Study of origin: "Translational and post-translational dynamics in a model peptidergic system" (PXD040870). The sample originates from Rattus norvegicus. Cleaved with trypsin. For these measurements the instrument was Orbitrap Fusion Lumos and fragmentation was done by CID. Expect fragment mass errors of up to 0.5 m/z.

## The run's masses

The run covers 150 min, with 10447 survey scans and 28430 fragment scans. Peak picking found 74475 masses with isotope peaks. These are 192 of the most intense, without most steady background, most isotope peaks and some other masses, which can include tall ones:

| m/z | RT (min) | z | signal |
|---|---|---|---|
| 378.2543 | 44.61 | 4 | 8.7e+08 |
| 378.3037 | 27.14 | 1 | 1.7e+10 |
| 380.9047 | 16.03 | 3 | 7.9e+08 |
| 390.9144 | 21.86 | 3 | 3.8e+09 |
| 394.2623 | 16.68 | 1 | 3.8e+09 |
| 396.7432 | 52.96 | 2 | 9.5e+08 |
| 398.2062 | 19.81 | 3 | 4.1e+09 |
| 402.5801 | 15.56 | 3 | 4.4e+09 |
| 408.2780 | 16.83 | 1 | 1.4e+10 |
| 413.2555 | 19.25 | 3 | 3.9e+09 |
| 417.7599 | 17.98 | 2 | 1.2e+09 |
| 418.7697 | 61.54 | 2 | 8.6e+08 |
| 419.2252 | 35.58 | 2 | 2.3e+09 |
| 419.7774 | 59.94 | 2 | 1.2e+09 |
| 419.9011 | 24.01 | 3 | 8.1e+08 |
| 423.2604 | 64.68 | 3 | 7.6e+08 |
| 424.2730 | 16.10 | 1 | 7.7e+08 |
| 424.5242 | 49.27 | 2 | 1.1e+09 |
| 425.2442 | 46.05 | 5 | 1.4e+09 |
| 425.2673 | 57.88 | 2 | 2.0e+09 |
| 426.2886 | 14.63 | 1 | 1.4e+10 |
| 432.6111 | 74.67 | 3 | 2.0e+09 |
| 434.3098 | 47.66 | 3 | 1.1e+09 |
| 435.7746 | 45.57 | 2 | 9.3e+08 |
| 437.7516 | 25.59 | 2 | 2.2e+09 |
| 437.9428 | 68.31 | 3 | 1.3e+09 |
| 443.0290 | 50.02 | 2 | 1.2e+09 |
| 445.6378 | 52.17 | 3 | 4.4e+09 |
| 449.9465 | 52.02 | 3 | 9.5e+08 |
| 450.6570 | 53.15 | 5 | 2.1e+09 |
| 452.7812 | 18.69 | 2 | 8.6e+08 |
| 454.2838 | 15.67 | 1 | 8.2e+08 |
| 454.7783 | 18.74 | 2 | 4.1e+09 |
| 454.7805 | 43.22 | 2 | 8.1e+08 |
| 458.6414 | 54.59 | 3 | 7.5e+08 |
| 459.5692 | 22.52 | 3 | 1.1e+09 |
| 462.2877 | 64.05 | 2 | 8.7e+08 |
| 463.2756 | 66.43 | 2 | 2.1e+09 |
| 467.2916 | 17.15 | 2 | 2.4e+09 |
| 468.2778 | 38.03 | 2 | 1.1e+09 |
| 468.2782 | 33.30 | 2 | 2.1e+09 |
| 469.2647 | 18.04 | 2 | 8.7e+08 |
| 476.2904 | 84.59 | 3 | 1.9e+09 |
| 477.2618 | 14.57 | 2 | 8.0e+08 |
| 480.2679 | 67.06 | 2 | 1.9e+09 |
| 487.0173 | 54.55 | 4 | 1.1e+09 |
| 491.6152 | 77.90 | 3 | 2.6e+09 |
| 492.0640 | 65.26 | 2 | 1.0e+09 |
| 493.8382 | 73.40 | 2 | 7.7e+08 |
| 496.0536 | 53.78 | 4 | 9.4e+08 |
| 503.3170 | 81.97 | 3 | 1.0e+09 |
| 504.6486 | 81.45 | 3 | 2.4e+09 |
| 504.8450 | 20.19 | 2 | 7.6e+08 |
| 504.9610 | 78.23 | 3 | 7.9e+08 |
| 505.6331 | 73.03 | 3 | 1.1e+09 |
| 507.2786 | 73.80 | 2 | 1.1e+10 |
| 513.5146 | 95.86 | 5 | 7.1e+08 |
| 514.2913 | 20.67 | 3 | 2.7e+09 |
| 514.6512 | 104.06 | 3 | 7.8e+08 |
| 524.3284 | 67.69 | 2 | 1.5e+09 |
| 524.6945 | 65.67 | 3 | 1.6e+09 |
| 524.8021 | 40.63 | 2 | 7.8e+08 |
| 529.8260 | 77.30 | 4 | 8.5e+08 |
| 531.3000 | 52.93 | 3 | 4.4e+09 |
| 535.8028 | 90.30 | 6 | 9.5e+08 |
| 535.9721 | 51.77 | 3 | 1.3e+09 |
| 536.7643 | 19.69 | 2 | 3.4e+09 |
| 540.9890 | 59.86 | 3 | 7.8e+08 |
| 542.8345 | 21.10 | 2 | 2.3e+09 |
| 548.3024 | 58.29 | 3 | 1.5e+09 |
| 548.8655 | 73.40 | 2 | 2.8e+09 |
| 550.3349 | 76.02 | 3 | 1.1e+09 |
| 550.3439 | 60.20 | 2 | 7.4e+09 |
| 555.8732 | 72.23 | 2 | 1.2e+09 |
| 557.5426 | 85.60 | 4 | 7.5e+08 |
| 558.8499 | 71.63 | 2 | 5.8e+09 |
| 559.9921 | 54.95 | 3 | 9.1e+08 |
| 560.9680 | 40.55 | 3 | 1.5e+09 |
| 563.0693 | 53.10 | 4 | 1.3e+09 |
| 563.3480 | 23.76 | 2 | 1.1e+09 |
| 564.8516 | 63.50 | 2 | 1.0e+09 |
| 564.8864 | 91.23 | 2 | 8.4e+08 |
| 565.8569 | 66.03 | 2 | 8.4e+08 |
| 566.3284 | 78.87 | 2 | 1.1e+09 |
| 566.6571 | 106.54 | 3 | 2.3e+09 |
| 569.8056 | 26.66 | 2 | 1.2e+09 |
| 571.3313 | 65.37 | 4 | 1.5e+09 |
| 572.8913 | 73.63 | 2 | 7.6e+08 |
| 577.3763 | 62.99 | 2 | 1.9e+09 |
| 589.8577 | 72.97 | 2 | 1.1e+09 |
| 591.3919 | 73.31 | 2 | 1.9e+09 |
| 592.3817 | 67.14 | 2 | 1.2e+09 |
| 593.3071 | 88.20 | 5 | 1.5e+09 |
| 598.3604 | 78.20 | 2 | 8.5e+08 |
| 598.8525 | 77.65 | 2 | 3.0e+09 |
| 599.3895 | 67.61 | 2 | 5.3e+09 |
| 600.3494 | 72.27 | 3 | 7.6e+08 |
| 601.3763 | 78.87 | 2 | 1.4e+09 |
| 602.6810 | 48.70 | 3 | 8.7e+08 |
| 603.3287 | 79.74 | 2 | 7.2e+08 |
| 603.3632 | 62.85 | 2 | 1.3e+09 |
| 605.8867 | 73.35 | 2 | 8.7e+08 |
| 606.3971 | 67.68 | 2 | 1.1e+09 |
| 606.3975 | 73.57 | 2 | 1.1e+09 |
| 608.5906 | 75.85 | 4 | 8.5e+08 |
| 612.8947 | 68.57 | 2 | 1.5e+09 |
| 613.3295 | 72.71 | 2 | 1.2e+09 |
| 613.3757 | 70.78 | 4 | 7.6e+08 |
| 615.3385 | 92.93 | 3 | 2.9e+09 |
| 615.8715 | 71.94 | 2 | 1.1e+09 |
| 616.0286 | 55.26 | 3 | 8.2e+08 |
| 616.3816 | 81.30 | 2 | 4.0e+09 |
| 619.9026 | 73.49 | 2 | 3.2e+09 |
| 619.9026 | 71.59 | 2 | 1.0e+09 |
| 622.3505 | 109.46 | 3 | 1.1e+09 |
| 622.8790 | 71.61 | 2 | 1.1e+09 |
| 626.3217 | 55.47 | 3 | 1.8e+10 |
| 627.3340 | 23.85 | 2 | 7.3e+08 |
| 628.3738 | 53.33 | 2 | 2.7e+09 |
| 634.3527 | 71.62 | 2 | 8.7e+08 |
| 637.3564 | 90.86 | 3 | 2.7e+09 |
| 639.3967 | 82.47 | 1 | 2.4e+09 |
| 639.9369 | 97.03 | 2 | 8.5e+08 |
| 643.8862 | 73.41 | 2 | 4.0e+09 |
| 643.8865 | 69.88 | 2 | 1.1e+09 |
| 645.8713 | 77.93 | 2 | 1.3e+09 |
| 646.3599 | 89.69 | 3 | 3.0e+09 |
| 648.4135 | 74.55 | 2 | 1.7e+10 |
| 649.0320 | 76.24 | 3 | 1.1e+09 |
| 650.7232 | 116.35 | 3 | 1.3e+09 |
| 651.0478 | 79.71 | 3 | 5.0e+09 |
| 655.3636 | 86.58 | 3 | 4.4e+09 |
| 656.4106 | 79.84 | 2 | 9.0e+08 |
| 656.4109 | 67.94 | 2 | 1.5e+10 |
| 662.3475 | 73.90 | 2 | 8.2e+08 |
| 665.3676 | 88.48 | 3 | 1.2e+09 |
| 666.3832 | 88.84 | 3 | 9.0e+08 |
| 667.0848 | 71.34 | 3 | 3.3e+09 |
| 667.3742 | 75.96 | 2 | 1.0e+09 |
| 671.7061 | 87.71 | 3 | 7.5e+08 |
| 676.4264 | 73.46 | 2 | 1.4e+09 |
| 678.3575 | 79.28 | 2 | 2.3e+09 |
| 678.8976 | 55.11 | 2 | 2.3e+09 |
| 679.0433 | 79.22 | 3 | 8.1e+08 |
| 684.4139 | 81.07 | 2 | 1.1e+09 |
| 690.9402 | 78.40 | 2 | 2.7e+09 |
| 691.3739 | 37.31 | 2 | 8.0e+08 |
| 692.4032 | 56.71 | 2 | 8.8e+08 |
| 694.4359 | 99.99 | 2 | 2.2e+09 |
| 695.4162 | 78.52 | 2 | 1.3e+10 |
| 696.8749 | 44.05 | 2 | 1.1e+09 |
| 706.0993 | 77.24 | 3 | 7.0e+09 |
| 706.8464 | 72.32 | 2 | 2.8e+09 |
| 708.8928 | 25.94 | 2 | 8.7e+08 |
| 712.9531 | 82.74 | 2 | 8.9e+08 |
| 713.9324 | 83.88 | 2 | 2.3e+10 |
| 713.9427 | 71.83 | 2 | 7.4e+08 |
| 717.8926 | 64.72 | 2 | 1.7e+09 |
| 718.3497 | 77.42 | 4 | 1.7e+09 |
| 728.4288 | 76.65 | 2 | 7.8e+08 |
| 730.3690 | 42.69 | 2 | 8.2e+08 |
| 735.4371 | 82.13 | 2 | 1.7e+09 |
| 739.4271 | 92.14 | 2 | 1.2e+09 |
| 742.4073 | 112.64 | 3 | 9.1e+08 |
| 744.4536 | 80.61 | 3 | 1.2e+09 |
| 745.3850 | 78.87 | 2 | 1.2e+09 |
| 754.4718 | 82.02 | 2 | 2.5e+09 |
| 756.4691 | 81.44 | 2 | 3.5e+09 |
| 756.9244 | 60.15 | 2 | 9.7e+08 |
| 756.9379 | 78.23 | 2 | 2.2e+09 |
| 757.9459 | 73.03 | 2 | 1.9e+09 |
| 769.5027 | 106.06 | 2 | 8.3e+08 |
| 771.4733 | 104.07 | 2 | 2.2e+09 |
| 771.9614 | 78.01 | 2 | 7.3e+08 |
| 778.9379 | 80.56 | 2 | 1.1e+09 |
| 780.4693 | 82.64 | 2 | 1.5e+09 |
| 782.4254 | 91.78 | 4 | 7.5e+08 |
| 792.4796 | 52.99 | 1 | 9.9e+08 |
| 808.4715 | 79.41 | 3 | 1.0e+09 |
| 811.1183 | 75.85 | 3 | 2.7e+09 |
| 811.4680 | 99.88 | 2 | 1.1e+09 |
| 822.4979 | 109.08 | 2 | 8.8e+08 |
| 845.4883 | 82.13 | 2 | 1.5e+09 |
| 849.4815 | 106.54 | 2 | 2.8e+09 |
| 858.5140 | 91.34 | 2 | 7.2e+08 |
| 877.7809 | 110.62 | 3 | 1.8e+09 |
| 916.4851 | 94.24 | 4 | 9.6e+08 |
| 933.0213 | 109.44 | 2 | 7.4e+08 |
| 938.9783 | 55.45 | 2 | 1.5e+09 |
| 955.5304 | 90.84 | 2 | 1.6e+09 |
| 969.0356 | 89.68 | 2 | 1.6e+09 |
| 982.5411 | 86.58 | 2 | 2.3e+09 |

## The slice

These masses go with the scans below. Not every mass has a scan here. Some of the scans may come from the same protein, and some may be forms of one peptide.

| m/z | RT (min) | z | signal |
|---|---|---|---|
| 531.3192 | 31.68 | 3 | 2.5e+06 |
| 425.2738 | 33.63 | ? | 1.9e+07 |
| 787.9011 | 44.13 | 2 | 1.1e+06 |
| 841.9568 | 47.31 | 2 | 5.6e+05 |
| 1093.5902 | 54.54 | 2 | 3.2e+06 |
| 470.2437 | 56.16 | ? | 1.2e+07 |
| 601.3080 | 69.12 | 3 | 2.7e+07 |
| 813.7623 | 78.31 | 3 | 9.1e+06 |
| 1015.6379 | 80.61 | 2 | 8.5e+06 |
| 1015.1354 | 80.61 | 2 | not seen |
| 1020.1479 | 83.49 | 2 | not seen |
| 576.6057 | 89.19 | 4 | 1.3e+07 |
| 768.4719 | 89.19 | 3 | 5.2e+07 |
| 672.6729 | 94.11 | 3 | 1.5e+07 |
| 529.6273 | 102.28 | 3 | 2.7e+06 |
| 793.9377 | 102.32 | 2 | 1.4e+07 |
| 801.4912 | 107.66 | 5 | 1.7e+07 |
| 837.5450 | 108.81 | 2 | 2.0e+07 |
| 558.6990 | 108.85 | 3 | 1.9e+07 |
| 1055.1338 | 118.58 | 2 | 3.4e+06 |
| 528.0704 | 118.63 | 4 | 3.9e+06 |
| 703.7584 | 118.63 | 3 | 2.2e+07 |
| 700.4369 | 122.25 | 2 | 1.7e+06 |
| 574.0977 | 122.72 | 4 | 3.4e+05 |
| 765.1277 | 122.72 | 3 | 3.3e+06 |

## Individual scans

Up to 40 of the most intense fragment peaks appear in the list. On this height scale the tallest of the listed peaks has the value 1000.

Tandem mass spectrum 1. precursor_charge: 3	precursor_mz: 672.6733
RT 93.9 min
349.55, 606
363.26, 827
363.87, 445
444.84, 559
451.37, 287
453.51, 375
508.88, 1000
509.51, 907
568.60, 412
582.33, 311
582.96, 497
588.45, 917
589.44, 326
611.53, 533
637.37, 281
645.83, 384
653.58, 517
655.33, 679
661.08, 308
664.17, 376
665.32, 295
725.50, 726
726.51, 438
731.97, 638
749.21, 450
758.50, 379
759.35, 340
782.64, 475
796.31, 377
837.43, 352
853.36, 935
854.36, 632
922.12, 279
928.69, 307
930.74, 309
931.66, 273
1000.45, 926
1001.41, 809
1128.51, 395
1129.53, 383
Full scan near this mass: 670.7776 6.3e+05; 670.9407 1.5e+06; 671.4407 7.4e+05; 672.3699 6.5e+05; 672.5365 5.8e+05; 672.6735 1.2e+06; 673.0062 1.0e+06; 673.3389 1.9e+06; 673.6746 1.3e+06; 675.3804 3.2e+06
Top candidate: [TMTpro]-LLGHYQFGMTEMER
Reliability: very high, 99%
Runners-up: none close
Explained peaks: 665.32 [y5], 796.31 [y6], 853.36 [y7], 1000.45 [y8], 1128.51 [y9], 588.45 [b3], 725.50 [b4], 363.26 [b4++], 444.84 [b5++], 508.88 [b6++], 582.33 [b7++], 637.37 [y10-H2O++], 589.44 [b3 isotope], 726.51 [b4 isotope], 854.36 [y7 isotope]

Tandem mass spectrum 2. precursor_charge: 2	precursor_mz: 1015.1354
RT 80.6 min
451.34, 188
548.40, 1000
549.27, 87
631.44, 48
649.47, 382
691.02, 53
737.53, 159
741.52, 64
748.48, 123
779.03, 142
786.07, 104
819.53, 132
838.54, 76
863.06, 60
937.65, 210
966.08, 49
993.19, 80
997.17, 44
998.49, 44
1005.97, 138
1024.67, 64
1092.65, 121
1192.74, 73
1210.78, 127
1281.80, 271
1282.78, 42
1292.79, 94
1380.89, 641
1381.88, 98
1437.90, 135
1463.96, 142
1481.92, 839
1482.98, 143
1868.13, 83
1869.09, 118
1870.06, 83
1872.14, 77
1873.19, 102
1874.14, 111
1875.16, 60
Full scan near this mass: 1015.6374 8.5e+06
Top candidate: [TMTpro]-K[TMTpro]TVSWAVTPK[TMTpro]
Reliability: very high, 99%
Runners-up: none close
Explained peaks: 451.34 [y1], 548.40 [y2], 649.47 [y3], 748.48 [y4], 819.53 [y5], 1092.65 [y7], 1292.79 [y9], 737.53 [b1], 838.54 [b2], 937.65 [b3], 1024.67 [b4], 1210.78 [b5], 1281.80 [b6], 1380.89 [b7], 691.02 [b7++], 1481.92 [b8], 741.52 [b8++], 631.44 [y3-H2O], 1192.74 [b5-H2O], 1463.96 [b8-H2O], 1005.97 [parent-H2O++], 549.27 [y2 isotope], 1282.78 [b6 isotope], 1381.88 [b7 isotope], 1482.98 [b8 isotope]

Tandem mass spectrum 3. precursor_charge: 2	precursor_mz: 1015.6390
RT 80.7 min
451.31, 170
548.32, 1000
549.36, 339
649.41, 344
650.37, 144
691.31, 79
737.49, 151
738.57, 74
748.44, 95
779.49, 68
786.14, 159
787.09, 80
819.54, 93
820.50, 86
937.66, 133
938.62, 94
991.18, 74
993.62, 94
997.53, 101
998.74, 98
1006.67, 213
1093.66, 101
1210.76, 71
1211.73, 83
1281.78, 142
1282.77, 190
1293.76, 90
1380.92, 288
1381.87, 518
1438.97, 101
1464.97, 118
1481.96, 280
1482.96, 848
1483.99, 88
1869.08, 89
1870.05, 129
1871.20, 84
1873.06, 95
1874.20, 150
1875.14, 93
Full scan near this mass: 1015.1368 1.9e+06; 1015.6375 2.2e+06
Top candidate: [TMTpro]-K[TMTpro]TVSWAVTPK[TMTpro] selected as M+1
Reliability: very high, 99%
Runners-up: none close
Explained peaks: 451.31 [y1], 548.32 [y2], 649.41 [y3], 748.44 [y4], 819.54 [y5], 737.49 [b1], 937.66 [b3], 1210.76 [b5], 1281.78 [b6], 1380.92 [b7], 691.31 [b7++], 1481.96 [b8], 549.36 [y2 isotope], 650.37 [y3 isotope], 738.57 [b1 isotope], 938.62 [b3 isotope]

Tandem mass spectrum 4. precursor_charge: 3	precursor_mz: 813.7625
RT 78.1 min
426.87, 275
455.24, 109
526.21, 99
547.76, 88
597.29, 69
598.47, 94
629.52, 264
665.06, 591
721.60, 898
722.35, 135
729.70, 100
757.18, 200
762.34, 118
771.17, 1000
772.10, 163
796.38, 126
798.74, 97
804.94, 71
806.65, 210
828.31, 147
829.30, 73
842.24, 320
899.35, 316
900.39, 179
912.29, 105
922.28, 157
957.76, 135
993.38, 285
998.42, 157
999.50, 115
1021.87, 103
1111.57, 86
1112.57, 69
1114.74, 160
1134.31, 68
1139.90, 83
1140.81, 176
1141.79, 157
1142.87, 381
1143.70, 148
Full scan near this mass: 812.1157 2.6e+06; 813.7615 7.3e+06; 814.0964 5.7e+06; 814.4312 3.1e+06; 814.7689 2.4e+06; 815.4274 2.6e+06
Top candidate: [TMTpro]-K[TMTpro]DGGQYALVAAC[Carbamidomethyl]AAGGQGH
Reliability: very high, 99%
Runners-up: none close
Explained peaks: 455.24 [y5], 526.21 [y6], 597.29 [y7], 757.18 [y8], 828.31 [y9], 899.35 [y10], 998.42 [y11], 1111.57 [y12], 426.87 [b2++], 629.52 [b6++], 665.06 [b7++], 721.60 [b8++], 771.17 [b9++], 806.65 [b10++], 842.24 [b11++], 922.28 [b12++], 957.76 [b13++], 993.38 [b14++], 1021.87 [b15++], 1142.87 [b18++], 547.76 [b5++ or y12-NH3++], 829.30 [y9 isotope], 900.39 [y10 isotope], 999.50 [y11 isotope], 1112.57 [y12 isotope]

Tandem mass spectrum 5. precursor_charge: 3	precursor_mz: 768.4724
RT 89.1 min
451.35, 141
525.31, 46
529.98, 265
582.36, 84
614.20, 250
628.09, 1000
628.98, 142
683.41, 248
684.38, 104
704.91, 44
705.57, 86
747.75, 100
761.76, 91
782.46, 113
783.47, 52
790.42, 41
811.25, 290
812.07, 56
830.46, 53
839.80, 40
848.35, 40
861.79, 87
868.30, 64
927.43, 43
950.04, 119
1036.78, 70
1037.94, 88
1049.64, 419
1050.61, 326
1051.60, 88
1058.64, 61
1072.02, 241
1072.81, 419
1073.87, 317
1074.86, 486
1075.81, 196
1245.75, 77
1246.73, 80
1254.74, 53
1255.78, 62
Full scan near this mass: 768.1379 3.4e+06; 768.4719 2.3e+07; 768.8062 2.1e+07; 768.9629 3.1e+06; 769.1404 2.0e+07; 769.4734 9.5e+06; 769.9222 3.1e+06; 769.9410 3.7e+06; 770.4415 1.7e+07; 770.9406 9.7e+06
Top candidate: [TMTpro]-TYGK[TMTpro]PVPGLVTMK[TMTpro]
Reliability: very high, 99%
Runners-up: none close
Explained peaks: 451.35 [y1], 582.36 [y2], 683.41 [y3], 782.46 [y4], 1049.64 [y7], 525.31 [y7++], 1245.75 [y9], 839.80 [y10++], 868.30 [y11++], 950.04 [y12++], 1058.64 [b4], 529.98 [b4++], 1254.74 [b6], 628.09 [b6++], 704.91 [b8++], 761.76 [b9++], 811.25 [b10++], 861.79 [b11++], 830.46 [y10-H2O++], 684.38 [y3 isotope], 783.47 [y4 isotope], 1050.61 [y7 isotope]

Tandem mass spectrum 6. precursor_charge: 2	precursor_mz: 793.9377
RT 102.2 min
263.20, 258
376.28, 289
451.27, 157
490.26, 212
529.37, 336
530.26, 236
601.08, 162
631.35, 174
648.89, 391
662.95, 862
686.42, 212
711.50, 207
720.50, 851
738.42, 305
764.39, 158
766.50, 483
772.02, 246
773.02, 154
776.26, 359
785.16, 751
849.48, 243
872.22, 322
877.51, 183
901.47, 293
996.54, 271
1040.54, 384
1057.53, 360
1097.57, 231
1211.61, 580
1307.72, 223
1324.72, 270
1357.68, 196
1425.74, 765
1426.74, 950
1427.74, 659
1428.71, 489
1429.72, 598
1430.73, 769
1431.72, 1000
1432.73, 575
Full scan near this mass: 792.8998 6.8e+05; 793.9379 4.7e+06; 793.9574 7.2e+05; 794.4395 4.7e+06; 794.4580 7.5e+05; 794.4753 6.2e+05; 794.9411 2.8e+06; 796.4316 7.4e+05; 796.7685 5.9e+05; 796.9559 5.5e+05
Top candidate: [TMTpro]-ANTFYRPGLPF
Reliability: very high, 99%
Runners-up: none close
Explained peaks: 263.20 [y2], 530.26 [y5], 686.42 [y6], 849.48 [y7], 996.54 [y8], 1097.57 [y9], 1211.61 [y10], 490.26 [b2], 738.42 [b4], 901.47 [b5], 1057.53 [b6], 529.37 [b6++], 1324.72 [b9], 662.95 [b9++], 711.50 [b10++], 1040.54 [b6-NH3], 1307.72 [b9-NH3], 376.28 [b1 or y3], 785.16 [parent-H2O++]

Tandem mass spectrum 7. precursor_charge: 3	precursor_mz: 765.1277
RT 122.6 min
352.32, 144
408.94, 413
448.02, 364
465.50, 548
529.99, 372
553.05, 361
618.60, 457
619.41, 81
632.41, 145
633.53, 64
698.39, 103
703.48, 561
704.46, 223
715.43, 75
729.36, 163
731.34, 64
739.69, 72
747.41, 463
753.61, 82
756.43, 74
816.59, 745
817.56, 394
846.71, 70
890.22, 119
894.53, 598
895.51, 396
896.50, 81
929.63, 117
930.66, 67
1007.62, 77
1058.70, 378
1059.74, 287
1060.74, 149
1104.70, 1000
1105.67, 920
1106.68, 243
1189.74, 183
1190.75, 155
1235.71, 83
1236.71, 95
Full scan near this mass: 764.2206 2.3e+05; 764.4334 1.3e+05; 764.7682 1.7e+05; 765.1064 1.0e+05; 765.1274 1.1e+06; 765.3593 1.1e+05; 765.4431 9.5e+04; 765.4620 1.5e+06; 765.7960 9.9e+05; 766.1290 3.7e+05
Top candidate: [TMTpro]-ITIALLEMPLPVTHSVVR
Reliability: very high, 99%
Runners-up: none close
Explained peaks: 698.39 [y6], 894.53 [y8], 448.02 [y8++], 1007.62 [y9], 1104.70 [y10], 553.05 [y10++], 1235.71 [y11], 618.60 [y11++], 739.69 [y13++], 632.41 [b3], 703.48 [b4], 352.32 [b4++], 816.59 [b5], 408.94 [b5++], 929.63 [b6], 465.50 [b6++], 1058.70 [b7], 529.99 [b7++], 1189.74 [b8], 633.53 [b3 isotope], 704.46 [b4 isotope], 817.56 [b5 isotope], 895.51 [y8 isotope], 930.66 [b6 isotope], 1059.74 [b7 isotope], 1190.75 [b8 isotope]

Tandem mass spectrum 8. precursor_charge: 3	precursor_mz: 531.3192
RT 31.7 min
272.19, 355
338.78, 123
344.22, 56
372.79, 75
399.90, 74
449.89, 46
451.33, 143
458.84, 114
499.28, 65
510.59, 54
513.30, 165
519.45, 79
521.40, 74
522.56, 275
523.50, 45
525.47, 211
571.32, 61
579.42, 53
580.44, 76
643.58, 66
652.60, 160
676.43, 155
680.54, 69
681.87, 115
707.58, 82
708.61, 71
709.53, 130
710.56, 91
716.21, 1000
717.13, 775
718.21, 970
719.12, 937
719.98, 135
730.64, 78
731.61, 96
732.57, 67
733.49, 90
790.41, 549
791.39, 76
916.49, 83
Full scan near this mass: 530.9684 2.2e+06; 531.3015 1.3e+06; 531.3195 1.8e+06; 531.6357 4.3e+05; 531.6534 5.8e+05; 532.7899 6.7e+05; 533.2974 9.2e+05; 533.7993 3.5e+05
Top candidate: [TMTpro]-RPEAASPQK[TMTpro]
Reliability: high, 90%
Runners-up: none close
Explained peaks: 451.33 [y1], 579.42 [y2], 676.43 [y3], 338.78 [y3++], 344.22 [b3++], 916.49 [b6], 458.84 [b6++], 571.32 [b8++], 449.89 [b6-H2O++], 525.47 [parent-H2O+++]

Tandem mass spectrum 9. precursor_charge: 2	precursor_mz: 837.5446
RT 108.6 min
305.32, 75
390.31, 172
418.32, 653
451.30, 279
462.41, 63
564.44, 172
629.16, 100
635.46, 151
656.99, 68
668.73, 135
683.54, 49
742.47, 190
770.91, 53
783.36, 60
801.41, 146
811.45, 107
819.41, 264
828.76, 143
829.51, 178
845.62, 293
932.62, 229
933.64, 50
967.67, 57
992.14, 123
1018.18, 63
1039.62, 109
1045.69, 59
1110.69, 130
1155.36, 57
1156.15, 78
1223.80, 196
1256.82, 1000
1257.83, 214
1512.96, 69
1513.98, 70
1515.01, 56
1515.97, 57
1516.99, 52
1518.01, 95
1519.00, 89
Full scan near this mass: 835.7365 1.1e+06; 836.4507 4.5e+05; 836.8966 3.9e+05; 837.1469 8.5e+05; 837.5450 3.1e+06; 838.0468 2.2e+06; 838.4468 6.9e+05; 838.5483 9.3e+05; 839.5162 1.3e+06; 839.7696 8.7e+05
Top candidate: [TMTpro]-LPNLSPLAIK[TMTpro]
Reliability: very high, 99%
Runners-up: none close
Explained peaks: 451.30 [y1], 564.44 [y2], 635.46 [y3], 845.62 [y5], 932.62 [y6], 1045.69 [y7], 1256.82 [y9], 629.16 [y9++], 418.32 [b1], 742.47 [b4], 829.51 [b5], 1039.62 [b7], 1110.69 [b8], 1223.80 [b9], 811.45 [b5-H2O], 390.31 [a1], 828.76 [parent-H2O++], 933.64 [y6 isotope], 1257.83 [y9 isotope]

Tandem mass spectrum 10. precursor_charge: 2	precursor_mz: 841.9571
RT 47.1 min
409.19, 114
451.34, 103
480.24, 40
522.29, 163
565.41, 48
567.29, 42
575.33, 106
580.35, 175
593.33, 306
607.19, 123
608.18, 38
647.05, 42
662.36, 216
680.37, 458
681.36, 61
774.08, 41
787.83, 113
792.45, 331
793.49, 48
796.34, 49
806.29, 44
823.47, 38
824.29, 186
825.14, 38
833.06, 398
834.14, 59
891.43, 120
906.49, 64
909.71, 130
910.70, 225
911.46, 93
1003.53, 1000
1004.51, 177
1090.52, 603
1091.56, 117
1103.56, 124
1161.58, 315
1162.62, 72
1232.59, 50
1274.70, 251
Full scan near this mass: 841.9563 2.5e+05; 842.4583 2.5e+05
Top candidate: HSAILASPNPDEK[TMTpro]
Reliability: very high, 99%
Runners-up: none close
Explained peaks: 451.34 [y1], 580.35 [y2], 792.45 [y4], 906.49 [y5], 1003.53 [y6], 1090.52 [y7], 1161.58 [y8], 1274.70 [y9], 409.19 [b4], 522.29 [b5], 593.33 [b6], 680.37 [b7], 891.43 [b9], 1103.56 [b11], 1232.59 [b12], 575.33 [b6-H2O], 662.36 [b7-H2O], 565.41 [a6], 833.06 [parent-H2O++], 681.36 [b7 isotope], 793.49 [y4 isotope], 1004.51 [y6 isotope], 1091.56 [y7 isotope], 1162.62 [y8 isotope]

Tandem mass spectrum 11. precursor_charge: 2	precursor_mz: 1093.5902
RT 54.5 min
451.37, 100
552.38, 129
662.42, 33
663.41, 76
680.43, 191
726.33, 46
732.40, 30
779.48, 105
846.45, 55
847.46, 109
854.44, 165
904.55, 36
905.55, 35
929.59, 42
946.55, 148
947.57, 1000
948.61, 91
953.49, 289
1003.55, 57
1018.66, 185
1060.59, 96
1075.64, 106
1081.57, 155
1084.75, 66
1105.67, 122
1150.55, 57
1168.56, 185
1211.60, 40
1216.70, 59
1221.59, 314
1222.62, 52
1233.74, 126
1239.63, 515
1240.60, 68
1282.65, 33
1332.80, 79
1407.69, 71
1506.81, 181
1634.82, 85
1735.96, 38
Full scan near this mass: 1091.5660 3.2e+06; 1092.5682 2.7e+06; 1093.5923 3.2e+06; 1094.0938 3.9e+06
Top candidate: [TMTpro]-SC[Carbamidomethyl]SSQVQSAPAVQTK[TMTpro]
Reliability: very high, 99%
Runners-up: none close
Explained peaks: 451.37 [y1], 680.43 [y3], 779.48 [y4], 947.57 [y6], 1018.66 [y7], 1105.67 [y8], 1233.74 [y9], 1332.80 [y10], 726.33 [b4], 854.44 [b5], 953.49 [b6], 1081.57 [b7], 1168.56 [b8], 1239.63 [b9], 1407.69 [b11], 1506.81 [b12], 1735.96 [b14], 662.42 [y3-H2O], 663.41 [y3-NH3], 929.59 [y6-H2O], 1216.70 [y9-NH3], 1150.55 [b8-H2O], 1221.59 [b9-H2O], 1211.60 [a9], 552.38 [y2 or b2], 1634.82 [b13 or y13], 1084.75 [parent-H2O++], 948.61 [y6 isotope], 1240.60 [b9 isotope]

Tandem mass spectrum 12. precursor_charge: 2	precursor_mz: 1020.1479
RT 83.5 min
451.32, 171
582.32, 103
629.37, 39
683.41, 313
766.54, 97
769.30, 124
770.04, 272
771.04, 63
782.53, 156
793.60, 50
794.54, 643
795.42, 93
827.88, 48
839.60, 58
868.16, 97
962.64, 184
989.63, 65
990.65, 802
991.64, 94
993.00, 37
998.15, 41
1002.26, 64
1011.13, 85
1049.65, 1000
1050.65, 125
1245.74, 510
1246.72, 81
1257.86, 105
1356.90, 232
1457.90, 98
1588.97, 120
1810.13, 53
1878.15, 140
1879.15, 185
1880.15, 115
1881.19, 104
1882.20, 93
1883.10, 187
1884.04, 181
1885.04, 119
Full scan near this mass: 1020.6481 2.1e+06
Against scan 5, this peptide measures about 264.11 Da lighter. The peaks in common include that scan's y1, y2, y3, y4, y7, y9 and y10++. Shifted by that mass, divided by the ion's charge: that scan's b4 to 794.54 (b2 here), b6 to 990.65 (b4 here), b9++ to 629.37 (b7++ here).
Top candidate: [TMTpro]-GK[TMTpro]PVPGLVTMK[TMTpro]
Reliability: very high, 99%
Runners-up: none close
Explained peaks: 451.32 [y1], 582.32 [y2], 683.41 [y3], 782.53 [y4], 1049.65 [y7], 1245.74 [y9], 839.60 [y10++], 794.54 [b2], 990.65 [b4], 1257.86 [b7], 629.37 [b7++], 1356.90 [b8], 1457.90 [b9], 1588.97 [b10], 766.54 [a2], 962.64 [a4], 1011.13 [parent-H2O++], 795.42 [b2 isotope], 991.64 [b4 isotope], 1050.65 [y7 isotope], 1246.72 [y9 isotope]

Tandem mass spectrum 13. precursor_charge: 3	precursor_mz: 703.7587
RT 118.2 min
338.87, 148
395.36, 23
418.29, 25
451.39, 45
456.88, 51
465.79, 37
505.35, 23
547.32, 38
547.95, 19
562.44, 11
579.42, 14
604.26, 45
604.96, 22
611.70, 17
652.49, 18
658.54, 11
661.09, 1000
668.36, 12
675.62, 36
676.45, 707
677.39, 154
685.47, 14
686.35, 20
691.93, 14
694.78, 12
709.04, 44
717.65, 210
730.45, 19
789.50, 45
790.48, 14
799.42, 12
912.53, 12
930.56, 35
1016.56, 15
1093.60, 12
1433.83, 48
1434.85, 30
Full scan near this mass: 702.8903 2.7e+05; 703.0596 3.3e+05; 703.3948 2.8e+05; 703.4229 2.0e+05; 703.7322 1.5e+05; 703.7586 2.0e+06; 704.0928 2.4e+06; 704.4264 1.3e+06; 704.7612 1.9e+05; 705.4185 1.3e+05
Top candidate: [TMTpro]-LSPQSIYNLLPQK[TMTpro]
Reliability: very high, 99%
Runners-up: none close
Explained peaks: 451.39 [y1], 579.42 [y2], 676.45 [y3], 338.87 [y3++], 789.50 [y4], 395.36 [y4++], 418.29 [b1], 505.35 [b2], 730.45 [b4], 930.56 [b6], 465.79 [b6++], 1093.60 [b7], 547.32 [b7++], 604.26 [b8++], 661.09 [b9++], 1433.83 [b10], 717.65 [b10++], 456.88 [b6-H2O++], 677.39 [y3 isotope], 790.48 [y4 isotope], 1434.85 [b10 isotope]

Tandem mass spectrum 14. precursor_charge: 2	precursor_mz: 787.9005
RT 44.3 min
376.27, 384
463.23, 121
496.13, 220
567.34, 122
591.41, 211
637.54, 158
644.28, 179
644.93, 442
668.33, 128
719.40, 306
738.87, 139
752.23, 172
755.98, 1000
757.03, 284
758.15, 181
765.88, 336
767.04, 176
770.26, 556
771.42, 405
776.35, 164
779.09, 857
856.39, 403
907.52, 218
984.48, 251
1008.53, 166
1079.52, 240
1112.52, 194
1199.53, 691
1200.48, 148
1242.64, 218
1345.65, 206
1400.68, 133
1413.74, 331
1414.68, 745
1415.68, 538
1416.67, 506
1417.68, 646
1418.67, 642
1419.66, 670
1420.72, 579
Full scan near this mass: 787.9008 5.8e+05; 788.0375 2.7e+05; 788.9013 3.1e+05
Top candidate: [TMTpro]-ASQQGMTAYGTR
Reliability: very high, 99%
Runners-up: none close
Explained peaks: 496.13 [y4], 567.34 [y5], 668.33 [y6], 856.39 [y8], 984.48 [y9], 1112.52 [y10], 1199.53 [y11], 376.27 [b1], 463.23 [b2], 591.41 [b3], 719.40 [b4], 776.35 [b5], 907.52 [b6], 1008.53 [b7], 1079.52 [b8], 1242.64 [b9], 1400.68 [b11], 779.09 [parent-H2O++], 1200.48 [y11 isotope]

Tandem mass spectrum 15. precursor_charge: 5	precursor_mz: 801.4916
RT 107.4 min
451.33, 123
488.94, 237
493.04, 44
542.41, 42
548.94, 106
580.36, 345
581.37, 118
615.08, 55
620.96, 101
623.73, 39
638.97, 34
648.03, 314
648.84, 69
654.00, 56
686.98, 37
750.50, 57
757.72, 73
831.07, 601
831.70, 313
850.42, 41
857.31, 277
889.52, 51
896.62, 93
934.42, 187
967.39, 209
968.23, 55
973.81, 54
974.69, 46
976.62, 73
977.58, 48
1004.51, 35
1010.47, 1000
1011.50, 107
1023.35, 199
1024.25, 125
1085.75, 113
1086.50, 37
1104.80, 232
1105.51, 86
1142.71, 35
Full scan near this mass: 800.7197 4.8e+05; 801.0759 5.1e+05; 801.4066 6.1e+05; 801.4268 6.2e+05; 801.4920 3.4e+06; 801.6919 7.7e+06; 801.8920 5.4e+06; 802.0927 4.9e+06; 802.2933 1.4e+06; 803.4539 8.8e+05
Top candidate: [TMTpro]-VAEVPALVQK[TMTpro]DTVVK[TMTpro]PVIVEPEGIEK[TMTpro]
Reliability: high, 90%
Runners-up: none close
Explained peaks: 451.33 [y1], 580.36 [y2], 750.50 [y4], 976.62 [y6], 488.94 [y6++], 1105.51 [y7], 973.81 [y12++], 1023.35 [y13++], 831.07 [b15+++], 896.62 [b17+++], 581.37 [y2 isotope], 977.58 [y6 isotope]

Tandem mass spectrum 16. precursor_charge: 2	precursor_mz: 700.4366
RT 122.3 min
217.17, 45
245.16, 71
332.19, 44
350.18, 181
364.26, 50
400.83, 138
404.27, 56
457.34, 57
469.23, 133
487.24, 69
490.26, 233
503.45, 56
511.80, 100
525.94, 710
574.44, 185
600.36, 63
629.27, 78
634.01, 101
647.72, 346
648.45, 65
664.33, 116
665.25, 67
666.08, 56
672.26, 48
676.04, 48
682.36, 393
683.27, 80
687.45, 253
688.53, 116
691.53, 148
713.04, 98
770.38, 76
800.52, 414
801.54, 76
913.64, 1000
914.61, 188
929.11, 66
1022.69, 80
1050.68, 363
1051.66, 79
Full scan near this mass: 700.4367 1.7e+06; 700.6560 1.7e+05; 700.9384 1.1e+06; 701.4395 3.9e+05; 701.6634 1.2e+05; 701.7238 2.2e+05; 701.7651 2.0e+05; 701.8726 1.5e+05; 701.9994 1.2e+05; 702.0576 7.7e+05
Top candidate: [TMTpro]-VVAIILHPFS
Reliability: very high, 99%
Runners-up: none close
Explained peaks: 350.18 [y3], 487.24 [y4], 600.36 [y5], 404.27 [b1], 503.45 [b2], 574.44 [b3], 687.45 [b4], 800.52 [b5], 913.64 [b6], 1050.68 [b7], 525.94 [b7++], 332.19 [y3-H2O], 469.23 [y4-H2O], 1022.69 [a7], 691.53 [parent-H2O++], 688.53 [b4 isotope], 801.54 [b5 isotope], 914.61 [b6 isotope], 1051.66 [b7 isotope]

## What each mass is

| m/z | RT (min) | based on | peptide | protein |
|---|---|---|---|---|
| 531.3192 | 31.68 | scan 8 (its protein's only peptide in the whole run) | [TMTpro]-RPEAASPQK[TMTpro] | Akap5 (rests on one peptide) |
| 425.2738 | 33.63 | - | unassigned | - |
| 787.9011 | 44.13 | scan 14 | [TMTpro]-ASQQGMTAYGTR | Cnn1 |
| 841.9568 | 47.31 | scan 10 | HSAILASPNPDEK[TMTpro] | Stx1a |
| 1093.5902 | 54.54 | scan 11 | [TMTpro]-SC[Carbamidomethyl]SSQVQSAPAVQTK[TMTpro] | Hadhb |
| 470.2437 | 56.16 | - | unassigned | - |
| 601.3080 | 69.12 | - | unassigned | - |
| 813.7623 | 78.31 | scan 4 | [TMTpro]-K[TMTpro]DGGQYALVAAC[Carbamidomethyl]AAGGQGH | Hadhb |
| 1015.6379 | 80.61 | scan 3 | [TMTpro]-K[TMTpro]TVSWAVTPK[TMTpro] selected as M+1 | A1m |
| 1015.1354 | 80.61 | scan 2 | [TMTpro]-K[TMTpro]TVSWAVTPK[TMTpro] | A1m |
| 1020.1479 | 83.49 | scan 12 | [TMTpro]-GK[TMTpro]PVPGLVTMK[TMTpro] | A1m |
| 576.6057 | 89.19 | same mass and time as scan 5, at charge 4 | [TMTpro]-TYGK[TMTpro]PVPGLVTMK[TMTpro] | A1m |
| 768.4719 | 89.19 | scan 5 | [TMTpro]-TYGK[TMTpro]PVPGLVTMK[TMTpro] | A1m |
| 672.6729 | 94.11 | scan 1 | [TMTpro]-LLGHYQFGMTEMER | Sgsm1 |
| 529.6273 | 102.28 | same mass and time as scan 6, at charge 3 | [TMTpro]-ANTFYRPGLPF | A1m |
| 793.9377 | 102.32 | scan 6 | [TMTpro]-ANTFYRPGLPF | A1m |
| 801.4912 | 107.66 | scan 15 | [TMTpro]-VAEVPALVQK[TMTpro]DTVVK[TMTpro]PVIVEPEGIEK[TMTpro] | A1m |
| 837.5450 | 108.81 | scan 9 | [TMTpro]-LPNLSPLAIK[TMTpro] | Sgsm1 |
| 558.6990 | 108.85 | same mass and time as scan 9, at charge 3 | [TMTpro]-LPNLSPLAIK[TMTpro] | Sgsm1 |
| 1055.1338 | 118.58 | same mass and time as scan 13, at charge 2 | [TMTpro]-LSPQSIYNLLPQK[TMTpro] | A1m |
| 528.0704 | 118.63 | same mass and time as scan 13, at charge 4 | [TMTpro]-LSPQSIYNLLPQK[TMTpro] | A1m |
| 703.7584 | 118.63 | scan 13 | [TMTpro]-LSPQSIYNLLPQK[TMTpro] | A1m |
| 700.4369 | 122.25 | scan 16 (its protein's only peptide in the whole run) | [TMTpro]-VVAIILHPFS | Get1 (rests on one peptide) |
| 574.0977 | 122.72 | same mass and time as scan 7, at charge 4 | [TMTpro]-ITIALLEMPLPVTHSVVR | A1m |
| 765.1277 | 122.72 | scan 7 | [TMTpro]-ITIALLEMPLPVTHSVVR | A1m |

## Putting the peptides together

- Scans 1 and 9: 2 peptides of Small G protein signaling modulator 1 (Sgsm1, A0A8I6A6E1). These scans cover residues 118-127 and 630-643 of its 1148 residues.
- Scans 2, 3, 5, 6, 7, 12, 13 and 15: 7 peptides of Alpha-1-macroglobulin (A1m, Q63041). These scans cover residues 253-265, 354-364, 612-624, 868-877, 901-926 and 1120-1137 of its 1500 residues.
- Scans 4 and 11: 2 peptides of Trifunctional enzyme subunit beta, mitochondrial (Hadhb, Q60587). These scans cover residues 28-42 and 448-466 of its 475 residues.